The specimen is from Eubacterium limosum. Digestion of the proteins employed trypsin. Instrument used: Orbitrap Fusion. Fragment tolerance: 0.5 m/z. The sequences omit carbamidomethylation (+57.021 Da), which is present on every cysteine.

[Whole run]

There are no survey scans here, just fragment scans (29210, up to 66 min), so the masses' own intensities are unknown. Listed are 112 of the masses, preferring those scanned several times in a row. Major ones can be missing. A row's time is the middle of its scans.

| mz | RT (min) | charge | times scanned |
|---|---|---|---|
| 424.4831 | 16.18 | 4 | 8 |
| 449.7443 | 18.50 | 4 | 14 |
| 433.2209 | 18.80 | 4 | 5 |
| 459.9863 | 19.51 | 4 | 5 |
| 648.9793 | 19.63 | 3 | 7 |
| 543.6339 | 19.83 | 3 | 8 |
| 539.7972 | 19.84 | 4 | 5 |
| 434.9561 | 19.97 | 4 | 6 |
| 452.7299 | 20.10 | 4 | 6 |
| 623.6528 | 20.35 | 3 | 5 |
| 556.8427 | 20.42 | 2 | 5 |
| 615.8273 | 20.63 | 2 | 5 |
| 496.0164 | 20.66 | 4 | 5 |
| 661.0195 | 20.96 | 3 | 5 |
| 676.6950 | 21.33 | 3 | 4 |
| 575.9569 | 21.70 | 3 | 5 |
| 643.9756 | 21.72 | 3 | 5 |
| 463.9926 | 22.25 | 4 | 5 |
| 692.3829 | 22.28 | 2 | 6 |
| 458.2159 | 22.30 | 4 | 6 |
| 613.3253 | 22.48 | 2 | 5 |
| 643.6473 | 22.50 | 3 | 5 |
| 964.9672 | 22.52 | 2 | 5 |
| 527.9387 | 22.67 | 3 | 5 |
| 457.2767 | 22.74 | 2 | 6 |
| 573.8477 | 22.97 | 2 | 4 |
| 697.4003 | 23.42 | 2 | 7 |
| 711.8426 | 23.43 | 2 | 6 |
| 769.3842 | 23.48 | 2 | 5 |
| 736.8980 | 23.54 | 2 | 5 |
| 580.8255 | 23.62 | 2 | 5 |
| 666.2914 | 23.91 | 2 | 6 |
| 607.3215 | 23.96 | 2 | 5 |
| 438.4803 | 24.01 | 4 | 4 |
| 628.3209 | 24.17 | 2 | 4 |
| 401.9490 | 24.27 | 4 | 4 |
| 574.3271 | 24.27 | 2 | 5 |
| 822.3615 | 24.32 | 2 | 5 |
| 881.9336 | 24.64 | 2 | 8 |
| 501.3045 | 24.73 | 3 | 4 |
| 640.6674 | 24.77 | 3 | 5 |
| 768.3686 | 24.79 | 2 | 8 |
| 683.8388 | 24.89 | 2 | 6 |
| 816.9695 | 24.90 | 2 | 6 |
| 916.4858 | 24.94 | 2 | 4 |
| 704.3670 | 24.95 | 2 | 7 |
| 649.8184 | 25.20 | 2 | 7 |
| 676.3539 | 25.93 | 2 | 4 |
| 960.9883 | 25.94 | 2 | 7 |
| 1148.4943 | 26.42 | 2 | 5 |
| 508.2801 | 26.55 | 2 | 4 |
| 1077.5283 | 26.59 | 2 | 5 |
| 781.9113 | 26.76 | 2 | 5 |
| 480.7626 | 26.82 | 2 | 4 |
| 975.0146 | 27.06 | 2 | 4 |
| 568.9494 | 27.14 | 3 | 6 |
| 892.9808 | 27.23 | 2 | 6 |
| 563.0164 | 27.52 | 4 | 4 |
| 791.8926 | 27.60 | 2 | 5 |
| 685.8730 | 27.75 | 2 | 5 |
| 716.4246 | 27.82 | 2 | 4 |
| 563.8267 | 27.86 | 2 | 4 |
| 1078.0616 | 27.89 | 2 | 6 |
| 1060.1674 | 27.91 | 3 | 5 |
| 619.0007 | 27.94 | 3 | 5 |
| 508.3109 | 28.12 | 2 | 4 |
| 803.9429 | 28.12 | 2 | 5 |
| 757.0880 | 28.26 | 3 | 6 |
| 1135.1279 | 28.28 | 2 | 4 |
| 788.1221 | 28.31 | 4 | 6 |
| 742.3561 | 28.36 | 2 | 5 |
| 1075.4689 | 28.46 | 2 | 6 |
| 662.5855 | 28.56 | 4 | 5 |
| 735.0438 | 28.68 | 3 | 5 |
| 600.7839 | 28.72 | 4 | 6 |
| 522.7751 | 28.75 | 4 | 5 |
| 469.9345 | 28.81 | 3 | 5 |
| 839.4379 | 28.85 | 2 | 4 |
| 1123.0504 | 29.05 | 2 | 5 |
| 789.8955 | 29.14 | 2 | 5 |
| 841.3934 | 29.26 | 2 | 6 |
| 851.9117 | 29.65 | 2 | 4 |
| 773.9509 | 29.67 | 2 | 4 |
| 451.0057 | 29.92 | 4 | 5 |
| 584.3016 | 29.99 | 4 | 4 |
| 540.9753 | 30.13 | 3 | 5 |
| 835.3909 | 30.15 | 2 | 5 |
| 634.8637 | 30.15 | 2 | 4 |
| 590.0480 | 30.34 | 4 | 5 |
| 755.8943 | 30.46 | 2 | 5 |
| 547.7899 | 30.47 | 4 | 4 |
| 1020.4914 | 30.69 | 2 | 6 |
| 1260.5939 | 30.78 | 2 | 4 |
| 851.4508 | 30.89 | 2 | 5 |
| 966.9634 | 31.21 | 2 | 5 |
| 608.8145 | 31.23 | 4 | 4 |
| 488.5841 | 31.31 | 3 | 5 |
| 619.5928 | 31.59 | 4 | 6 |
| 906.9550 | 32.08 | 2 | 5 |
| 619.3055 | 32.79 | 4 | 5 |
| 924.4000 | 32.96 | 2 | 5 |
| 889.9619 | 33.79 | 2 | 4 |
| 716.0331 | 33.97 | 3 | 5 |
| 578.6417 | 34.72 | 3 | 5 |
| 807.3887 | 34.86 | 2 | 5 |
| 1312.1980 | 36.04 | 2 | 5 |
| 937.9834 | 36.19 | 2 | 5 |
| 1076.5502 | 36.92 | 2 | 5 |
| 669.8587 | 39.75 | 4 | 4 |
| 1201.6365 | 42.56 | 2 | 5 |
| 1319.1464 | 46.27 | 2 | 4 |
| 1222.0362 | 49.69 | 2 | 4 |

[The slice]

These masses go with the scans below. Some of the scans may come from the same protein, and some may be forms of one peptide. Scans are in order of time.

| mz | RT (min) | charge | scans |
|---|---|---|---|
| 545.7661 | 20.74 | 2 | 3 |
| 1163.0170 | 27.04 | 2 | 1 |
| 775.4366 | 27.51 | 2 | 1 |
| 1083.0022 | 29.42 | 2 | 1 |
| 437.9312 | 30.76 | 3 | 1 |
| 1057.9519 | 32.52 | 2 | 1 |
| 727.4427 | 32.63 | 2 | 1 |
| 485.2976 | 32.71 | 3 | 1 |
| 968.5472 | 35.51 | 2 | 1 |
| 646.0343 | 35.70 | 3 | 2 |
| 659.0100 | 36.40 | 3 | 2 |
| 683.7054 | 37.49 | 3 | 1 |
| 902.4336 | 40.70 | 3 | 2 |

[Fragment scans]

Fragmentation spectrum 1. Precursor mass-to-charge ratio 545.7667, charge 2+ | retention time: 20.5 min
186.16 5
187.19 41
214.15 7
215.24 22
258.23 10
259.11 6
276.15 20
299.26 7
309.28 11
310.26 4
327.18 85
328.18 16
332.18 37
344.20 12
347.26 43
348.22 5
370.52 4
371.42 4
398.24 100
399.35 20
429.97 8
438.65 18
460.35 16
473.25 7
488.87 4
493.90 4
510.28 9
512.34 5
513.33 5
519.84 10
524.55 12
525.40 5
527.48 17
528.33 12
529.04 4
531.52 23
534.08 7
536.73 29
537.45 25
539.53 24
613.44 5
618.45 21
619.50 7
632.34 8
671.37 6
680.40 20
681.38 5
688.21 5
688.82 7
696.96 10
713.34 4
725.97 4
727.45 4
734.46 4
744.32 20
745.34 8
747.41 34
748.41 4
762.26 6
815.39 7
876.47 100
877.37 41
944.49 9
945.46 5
Hits:
  DVEESAIAEK, very high
Matched peaks: 187.19 = a2; 215.24 = b2; 258.23 = y2-H2O; 276.15 = y2; 344.20 = b3; 347.26 = y3; 460.35 = y4; 473.25 = b4; 536.73 = p-H2O 2+; 613.44 = b6-H2O; 618.45 = y6; 619.50 = y6 13C; 744.32 = b7; 745.34 = b7 13C; 747.41 = y7; 748.41 = y7 13C; 815.39 = b8; 876.47 = y8; 877.37 = y8 13C; 944.49 = b9; 945.46 = b9 13C

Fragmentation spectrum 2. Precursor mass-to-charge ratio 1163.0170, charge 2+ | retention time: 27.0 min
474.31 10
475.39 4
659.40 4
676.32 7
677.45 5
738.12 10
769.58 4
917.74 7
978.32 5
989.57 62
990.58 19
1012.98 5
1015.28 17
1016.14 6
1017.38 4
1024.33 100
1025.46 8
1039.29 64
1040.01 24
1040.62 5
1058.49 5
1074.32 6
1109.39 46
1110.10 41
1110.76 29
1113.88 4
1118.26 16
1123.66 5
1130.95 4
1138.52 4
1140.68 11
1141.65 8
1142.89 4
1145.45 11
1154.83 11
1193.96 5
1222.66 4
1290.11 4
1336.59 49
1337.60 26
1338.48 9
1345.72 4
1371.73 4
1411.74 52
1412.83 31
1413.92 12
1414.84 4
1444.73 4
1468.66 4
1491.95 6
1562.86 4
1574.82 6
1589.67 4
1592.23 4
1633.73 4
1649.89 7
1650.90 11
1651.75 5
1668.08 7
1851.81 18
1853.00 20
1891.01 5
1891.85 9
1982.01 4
Hits:
  YDRPCAAACGVDAIESDELGR, high
Matched peaks: 474.31 = y4; 475.39 = y4 13C; 659.40 = y6-NH3; 676.32 = y6; 989.57 = y9; 990.58 = y9 13C; 1015.28 = y19-H2O 2+; 1024.33 = y19 2+; 1336.59 = b12; 1337.60 = b12 13C; 1562.86 = y15; 1633.73 = y16; 1649.89 = b15; 1851.81 = b17; 1853.00 = b17 13C; 1891.01 = y18

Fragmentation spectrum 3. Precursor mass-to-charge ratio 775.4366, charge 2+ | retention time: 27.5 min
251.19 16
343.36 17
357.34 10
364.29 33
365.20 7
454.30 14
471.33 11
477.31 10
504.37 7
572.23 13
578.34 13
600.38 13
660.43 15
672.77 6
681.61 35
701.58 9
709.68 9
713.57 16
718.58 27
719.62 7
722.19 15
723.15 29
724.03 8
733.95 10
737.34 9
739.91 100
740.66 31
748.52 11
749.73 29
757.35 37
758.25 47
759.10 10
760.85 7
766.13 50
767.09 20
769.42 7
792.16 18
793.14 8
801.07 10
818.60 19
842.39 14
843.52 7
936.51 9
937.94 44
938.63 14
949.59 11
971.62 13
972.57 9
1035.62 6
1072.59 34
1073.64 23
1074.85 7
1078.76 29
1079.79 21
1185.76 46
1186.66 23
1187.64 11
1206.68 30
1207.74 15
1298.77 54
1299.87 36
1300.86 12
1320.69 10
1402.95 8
Hits: unknown

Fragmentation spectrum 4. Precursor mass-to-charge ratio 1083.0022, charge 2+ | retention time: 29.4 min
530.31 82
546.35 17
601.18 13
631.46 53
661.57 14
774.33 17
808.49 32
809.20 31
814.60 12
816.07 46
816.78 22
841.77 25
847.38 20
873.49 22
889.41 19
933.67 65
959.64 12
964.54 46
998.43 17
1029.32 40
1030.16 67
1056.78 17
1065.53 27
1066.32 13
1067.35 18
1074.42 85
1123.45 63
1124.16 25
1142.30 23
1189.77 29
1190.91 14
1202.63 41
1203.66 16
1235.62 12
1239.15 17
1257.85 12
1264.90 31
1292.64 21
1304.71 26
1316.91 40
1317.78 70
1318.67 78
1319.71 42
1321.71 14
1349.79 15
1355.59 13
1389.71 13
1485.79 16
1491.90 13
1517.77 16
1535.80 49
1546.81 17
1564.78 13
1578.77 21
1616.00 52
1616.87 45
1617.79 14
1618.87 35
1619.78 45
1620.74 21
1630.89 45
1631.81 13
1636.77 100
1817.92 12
Hits:
  GIEFGDLEDDGKLDDATAAGR, high
Matched peaks: 546.35 = y6; 601.18 = b6-H2O; 661.57 = y7; 889.41 = y9; 933.67 = y18 2+; 1189.77 = y12; 1190.91 = y12 13C; 1304.71 = y13; 1389.71 = b13; 1546.81 = y15; 1619.78 = b15; 1620.74 = b15 13C

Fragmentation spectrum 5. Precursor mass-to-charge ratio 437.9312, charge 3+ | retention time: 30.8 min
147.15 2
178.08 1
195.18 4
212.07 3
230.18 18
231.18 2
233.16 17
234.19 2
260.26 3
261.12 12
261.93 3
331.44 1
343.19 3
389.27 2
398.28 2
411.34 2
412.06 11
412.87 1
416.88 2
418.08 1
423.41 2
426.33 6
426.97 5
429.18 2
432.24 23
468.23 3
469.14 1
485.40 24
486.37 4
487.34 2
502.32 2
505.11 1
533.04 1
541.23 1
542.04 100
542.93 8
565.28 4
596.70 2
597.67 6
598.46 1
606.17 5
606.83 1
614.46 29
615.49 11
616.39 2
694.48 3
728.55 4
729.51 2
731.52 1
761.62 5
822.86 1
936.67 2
Hits:
  TQIFQLIHAIK, very high
Matched peaks: 212.07 = b2-H2O; 230.18 = b2; 260.26 = y2; 343.19 = b3; 412.06 = y7 2+; 432.24 = p-H2O 3+; 468.23 = y4; 485.40 = y8 2+; 542.04 = y9 2+; 606.17 = y10 2+; 694.48 = y6

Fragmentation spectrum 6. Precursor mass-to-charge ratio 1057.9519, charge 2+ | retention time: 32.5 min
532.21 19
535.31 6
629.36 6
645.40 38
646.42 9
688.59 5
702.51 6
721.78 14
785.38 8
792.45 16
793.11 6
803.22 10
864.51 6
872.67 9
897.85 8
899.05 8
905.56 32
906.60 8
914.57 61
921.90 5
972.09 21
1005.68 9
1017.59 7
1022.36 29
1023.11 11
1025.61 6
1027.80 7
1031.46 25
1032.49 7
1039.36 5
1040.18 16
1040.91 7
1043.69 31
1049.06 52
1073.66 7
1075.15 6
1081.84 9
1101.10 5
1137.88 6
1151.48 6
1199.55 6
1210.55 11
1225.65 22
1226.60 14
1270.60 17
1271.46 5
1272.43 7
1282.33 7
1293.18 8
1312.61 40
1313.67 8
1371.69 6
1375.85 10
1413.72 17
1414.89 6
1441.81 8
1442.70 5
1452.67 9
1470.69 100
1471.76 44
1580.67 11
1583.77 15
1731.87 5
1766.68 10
Hits:
  GDDPFIGTSCCPSWSVMAK, very high
Matched peaks: 532.21 = b5; 535.31 = y5; 645.40 = b6; 646.42 = b6 13C; 702.51 = b7; 785.38 = b8-H2O; 792.45 = y14 2+; 905.56 = y8; 906.60 = y8 13C; 914.57 = y16 2+; 972.09 = y17 2+; 1049.06 = p-H2O 2+; 1210.55 = b11; 1225.65 = y10; 1226.60 = y10 13C; 1312.61 = y11; 1313.67 = y11 13C; 1413.72 = y12; 1414.89 = y12 13C; 1452.67 = y13-H2O; 1470.69 = y13; 1471.76 = y13 13C; 1580.67 = b14; 1583.77 = y14; 1766.68 = b16

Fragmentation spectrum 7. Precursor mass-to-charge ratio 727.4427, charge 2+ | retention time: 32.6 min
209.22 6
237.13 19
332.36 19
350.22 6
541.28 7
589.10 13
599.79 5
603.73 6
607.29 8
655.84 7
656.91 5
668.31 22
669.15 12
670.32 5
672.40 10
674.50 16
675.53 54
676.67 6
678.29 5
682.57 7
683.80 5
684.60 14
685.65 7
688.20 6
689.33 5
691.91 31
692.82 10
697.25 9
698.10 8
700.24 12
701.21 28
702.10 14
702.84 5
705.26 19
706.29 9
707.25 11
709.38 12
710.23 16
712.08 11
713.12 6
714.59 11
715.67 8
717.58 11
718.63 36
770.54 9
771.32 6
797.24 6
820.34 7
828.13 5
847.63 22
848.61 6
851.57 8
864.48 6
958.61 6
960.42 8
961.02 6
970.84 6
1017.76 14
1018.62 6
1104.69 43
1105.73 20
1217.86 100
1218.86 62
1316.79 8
Hits:
  HVISGLYPLTLLK, very high
Matched peaks: 209.22 = a2; 237.13 = b2; 332.36 = b3-H2O; 350.22 = b3; 684.60 = y6; 685.65 = y6 13C; 718.63 = p-H2O 2+; 770.54 = b7; 847.63 = y7; 848.61 = y7 13C; 1017.76 = y9; 1018.62 = y9 13C; 1104.69 = y10; 1105.73 = y10 13C; 1217.86 = y11; 1218.86 = y11 13C; 1316.79 = y12

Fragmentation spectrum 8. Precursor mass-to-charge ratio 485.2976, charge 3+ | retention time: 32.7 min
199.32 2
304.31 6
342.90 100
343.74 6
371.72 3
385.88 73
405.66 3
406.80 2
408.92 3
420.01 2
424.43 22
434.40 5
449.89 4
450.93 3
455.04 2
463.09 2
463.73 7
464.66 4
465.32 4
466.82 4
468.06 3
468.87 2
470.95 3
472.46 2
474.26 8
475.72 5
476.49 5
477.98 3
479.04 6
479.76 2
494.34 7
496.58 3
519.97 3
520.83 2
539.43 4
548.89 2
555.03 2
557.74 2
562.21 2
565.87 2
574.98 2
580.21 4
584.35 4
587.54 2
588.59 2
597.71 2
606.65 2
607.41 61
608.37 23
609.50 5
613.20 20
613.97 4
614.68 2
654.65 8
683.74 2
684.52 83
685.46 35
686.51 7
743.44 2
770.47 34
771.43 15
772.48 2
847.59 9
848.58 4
Same neutral mass as scan 7, in a different charge state and at about the same time. Recurring here: scan 7's b7, y6 and y7.
Hits:
  HVISGLYPLTLLK, very high
Matched peaks: 304.31 = b6 2+; 342.90 = y6 2+; 385.88 = b7 2+; 424.43 = y7 2+; 434.40 = b8 2+; 474.26 = y4; 494.34 = b5; 607.41 = b6; 608.37 = b6 13C; 654.65 = b12 2+; 684.52 = y6; 685.46 = y6 13C; 770.47 = b7; 771.43 = b7 13C; 847.59 = y7; 848.58 = y7 13C

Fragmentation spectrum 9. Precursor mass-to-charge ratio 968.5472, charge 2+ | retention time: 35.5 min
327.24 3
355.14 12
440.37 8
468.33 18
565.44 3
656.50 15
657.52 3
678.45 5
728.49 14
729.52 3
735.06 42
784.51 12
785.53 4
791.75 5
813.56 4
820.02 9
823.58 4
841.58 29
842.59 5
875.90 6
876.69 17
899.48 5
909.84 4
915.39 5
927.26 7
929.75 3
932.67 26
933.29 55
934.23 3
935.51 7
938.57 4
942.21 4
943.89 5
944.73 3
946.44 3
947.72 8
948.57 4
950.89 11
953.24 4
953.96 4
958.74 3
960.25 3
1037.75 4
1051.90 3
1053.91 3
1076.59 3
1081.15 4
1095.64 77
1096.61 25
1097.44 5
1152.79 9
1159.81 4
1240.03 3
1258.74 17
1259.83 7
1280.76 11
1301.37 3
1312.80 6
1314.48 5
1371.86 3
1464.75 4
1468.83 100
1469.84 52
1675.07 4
Hits:
  LAIGLPLYPVDQPSPISR, very high
Matched peaks: 327.24 = a4; 355.14 = b4; 440.37 = a5; 468.33 = b5; 565.44 = b6; 656.50 = y6; 657.52 = y6 13C; 678.45 = b7; 735.06 = y13 2+; 784.51 = y7; 785.53 = y7 13C; 813.56 = a8; 820.02 = y15 2+; 823.58 = b8-H2O; 841.58 = b8; 842.59 = b8 13C; 876.69 = y16 2+; 899.48 = y8; 938.57 = b9; 1037.75 = b10; 1095.64 = y10; 1096.61 = y10 13C; 1152.79 = b11; 1258.74 = y11; 1259.83 = y11 13C; 1280.76 = b12; 1371.86 = y12; 1464.75 = b14; 1468.83 = y13; 1469.84 = y13 13C; 1675.07 = b16

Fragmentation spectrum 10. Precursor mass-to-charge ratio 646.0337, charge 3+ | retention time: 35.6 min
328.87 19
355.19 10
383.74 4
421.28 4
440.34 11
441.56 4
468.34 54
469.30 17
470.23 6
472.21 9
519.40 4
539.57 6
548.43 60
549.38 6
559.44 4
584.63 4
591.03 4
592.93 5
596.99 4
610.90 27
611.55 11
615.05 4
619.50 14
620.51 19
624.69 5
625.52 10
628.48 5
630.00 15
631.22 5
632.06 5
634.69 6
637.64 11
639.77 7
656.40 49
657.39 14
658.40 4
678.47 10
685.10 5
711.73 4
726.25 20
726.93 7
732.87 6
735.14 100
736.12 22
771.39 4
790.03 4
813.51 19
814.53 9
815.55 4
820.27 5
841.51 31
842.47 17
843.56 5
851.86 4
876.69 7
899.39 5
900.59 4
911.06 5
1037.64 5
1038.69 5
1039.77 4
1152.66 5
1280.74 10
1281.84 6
Same neutral mass as scan 9, at another charge and at about the same time. Recurring here: scan 9's b8, b10, b11, b12, y6, y8, y13 2+ and y16 2+.
Hits:
  LAIGLPLYPVDQPSPISR, very high
Matched peaks: 328.87 = y6 2+; 355.19 = b4; 440.34 = a5; 468.34 = b5; 469.30 = b5 13C; 472.21 = y4; 519.40 = b10 2+; 548.43 = y10 2+; 559.44 = y5; 630.00 = y11 2+; 656.40 = y6; 657.39 = y6 13C; 678.47 = b7; 732.87 = b14 2+; 735.14 = y13 2+; 813.51 = a8; 841.51 = b8; 842.47 = b8 13C; 876.69 = y16 2+; 899.39 = y8; 1037.64 = b10; 1152.66 = b11; 1280.74 = b12; 1281.84 = b12 13C

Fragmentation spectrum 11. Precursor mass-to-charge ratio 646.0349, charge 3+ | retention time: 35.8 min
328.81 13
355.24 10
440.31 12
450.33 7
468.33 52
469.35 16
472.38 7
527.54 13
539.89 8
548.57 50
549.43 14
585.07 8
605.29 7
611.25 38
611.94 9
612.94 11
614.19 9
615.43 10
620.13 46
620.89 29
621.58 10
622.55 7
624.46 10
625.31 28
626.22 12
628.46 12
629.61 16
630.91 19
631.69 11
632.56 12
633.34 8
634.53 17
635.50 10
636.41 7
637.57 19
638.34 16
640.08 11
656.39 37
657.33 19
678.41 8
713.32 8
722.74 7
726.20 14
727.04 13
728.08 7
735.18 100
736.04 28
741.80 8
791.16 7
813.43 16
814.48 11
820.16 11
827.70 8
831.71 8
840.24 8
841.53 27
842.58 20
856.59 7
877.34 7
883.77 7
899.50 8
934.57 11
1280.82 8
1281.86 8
Same neutral mass as scan 9, in a different charge state and at about the same time. Recurring here: that scan's b5, b7, b8, b12, y6, y8, y13 2+ and y15 2+.
Hits:
  LAIGLPLYPVDQPSPISR, high
Matched peaks: 328.81 = y6 2+; 355.24 = b4; 440.31 = a5; 468.33 = b5; 469.35 = b5 13C; 472.38 = y4; 548.57 = y10 2+; 640.08 = p-H2O 3+; 656.39 = y6; 657.33 = y6 13C; 678.41 = b7; 735.18 = y13 2+; 820.16 = y15 2+; 841.53 = b8; 899.50 = y8; 1280.82 = b12; 1281.86 = b12 13C

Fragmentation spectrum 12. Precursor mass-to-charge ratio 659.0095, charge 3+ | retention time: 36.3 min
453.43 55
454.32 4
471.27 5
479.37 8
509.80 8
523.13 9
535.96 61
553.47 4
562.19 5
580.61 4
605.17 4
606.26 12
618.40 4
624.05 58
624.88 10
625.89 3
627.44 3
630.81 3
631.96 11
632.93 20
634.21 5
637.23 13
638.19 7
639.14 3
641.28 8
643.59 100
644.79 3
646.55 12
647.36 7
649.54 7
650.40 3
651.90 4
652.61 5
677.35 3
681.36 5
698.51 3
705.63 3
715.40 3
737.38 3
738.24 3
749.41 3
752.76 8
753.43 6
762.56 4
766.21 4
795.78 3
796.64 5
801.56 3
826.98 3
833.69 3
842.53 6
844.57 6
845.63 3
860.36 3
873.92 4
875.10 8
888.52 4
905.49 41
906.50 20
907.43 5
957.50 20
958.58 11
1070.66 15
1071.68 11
Hits:
  VEEIPFEIIPGEVANYR, high
Matched peaks: 453.43 = y8 2+; 471.27 = b4; 479.37 = b8 2+; 509.80 = y9 2+; 523.13 = y4; 535.96 = b9 2+; 715.40 = b6; 752.76 = y13 2+; 844.57 = b7; 845.63 = b7 13C; 905.49 = y8; 906.50 = y8 13C; 957.50 = b8; 958.58 = b8 13C; 1070.66 = b9; 1071.68 = b9 13C

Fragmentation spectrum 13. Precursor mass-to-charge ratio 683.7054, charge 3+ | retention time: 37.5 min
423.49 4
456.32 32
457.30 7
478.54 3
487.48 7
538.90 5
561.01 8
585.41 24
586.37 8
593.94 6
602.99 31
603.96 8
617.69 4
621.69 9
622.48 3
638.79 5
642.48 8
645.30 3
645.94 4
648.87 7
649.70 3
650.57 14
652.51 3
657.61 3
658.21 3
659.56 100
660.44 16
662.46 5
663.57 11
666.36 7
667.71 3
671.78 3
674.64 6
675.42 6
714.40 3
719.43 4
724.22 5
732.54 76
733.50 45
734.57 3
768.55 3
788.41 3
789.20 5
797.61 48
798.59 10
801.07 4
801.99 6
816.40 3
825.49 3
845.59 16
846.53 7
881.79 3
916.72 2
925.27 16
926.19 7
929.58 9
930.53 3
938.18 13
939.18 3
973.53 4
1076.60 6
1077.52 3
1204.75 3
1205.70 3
Hits:
  SISADKDVLFQLFEPALR, very high
Matched peaks: 456.32 = y4; 457.30 = y4 13C; 538.90 = b10 2+; 561.01 = y9 2+; 585.41 = y5; 586.37 = y5 13C; 602.99 = b11 2+; 650.57 = b12-H2O 2+; 659.56 = b12 2+; 732.54 = y6; 733.50 = y6 13C; 797.61 = b14 2+; 816.40 = b8; 845.59 = y7; 846.53 = y7 13C; 925.27 = y16 2+; 929.58 = b9; 930.53 = b9 13C; 938.18 = b17 2+; 973.53 = y8; 1076.60 = b10; 1077.52 = b10 13C; 1204.75 = b11; 1205.70 = b11 13C

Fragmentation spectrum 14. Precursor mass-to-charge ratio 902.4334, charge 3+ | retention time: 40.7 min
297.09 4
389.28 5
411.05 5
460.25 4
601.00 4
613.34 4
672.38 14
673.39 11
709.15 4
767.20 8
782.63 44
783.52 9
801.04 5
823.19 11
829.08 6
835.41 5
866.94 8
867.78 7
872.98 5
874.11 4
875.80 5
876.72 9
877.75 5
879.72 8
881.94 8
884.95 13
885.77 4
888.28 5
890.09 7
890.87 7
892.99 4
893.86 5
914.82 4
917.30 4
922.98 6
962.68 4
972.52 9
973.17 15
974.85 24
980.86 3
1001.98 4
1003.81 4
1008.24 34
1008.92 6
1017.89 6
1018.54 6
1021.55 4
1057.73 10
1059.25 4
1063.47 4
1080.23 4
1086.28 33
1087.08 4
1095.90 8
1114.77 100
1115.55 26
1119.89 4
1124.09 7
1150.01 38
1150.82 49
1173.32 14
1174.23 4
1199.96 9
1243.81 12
Hits:
  GYSVAGGVADAICNAVHDLYPDVDVK, very high
Matched peaks: 389.28 = b4-H2O; 672.38 = y6; 823.19 = y14 2+; 835.41 = y7; 879.72 = y15 2+ or b18 2+; 972.52 = y17 2+; 1008.24 = y18 2+; 1057.73 = y19 2+; 1063.47 = y9; 1086.28 = y20 2+; 1114.77 = y21 2+; 1150.01 = y22 2+; 1173.32 = b23 2+; 1199.96 = y23 2+

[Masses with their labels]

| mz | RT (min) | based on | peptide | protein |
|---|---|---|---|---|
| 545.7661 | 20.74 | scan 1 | DVEESAIAEK | 4Fe-4S dicluster domain-containing protein (A0AAC9W4A8) |
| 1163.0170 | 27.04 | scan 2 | YDRPCAAACGVDAIESDELGR | 4Fe-4S dicluster domain-containing protein (A0AAC9W4A8) |
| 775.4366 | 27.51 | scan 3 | not assigned | - |
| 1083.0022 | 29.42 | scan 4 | GIEFGDLEDDGKLDDATAAGR | 4Fe-4S dicluster domain-containing protein (A0AAC9W4A8) |
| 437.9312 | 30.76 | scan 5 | TQIFQLIHAIK | 4Fe-4S dicluster domain-containing protein (A0AAC9W4A8) |
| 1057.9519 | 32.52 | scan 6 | GDDPFIGTSCCPSWSVMAK | 4Fe-4S dicluster domain-containing protein (A0AAC9W4A8) |
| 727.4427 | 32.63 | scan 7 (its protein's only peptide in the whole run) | HVISGLYPLTLLK | Uroporphyrinogen decarboxylase family protein (A0ABT5UJY9) (rests on one peptide) |
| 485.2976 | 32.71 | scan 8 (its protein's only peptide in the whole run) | HVISGLYPLTLLK | Uroporphyrinogen decarboxylase family protein (A0ABT5UJY9) (rests on one peptide) |
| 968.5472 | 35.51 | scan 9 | LAIGLPLYPVDQPSPISR | 4Fe-4S dicluster domain-containing protein (A0AAC9W4A8) |
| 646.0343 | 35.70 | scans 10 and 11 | LAIGLPLYPVDQPSPISR | 4Fe-4S dicluster domain-containing protein (A0AAC9W4A8) |
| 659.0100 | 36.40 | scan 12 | VEEIPFEIIPGEVANYR | 4Fe-4S dicluster domain-containing protein (A0AAC9W4A8) |
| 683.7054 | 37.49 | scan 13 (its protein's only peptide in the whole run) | SISADKDVLFQLFEPALR | GNAT family N-acetyltransferase (A0AAC9W237) (rests on one peptide) |
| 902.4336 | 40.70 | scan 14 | GYSVAGGVADAICNAVHDLYPDVDVK | 4Fe-4S dicluster domain-containing protein (A0AAC9W4A8) |

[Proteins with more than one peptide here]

- Scans 1, 2, 4, 5, 6, 9, 10, 11, 12 and 14: 8 peptides of 4Fe-4S dicluster domain-containing protein (B2M23_19320, A0AAC9W4A8). These scans cover residues 33-49, 65-92, 169-189, 216-226, 289-307 and 379-425 of its 506 residues.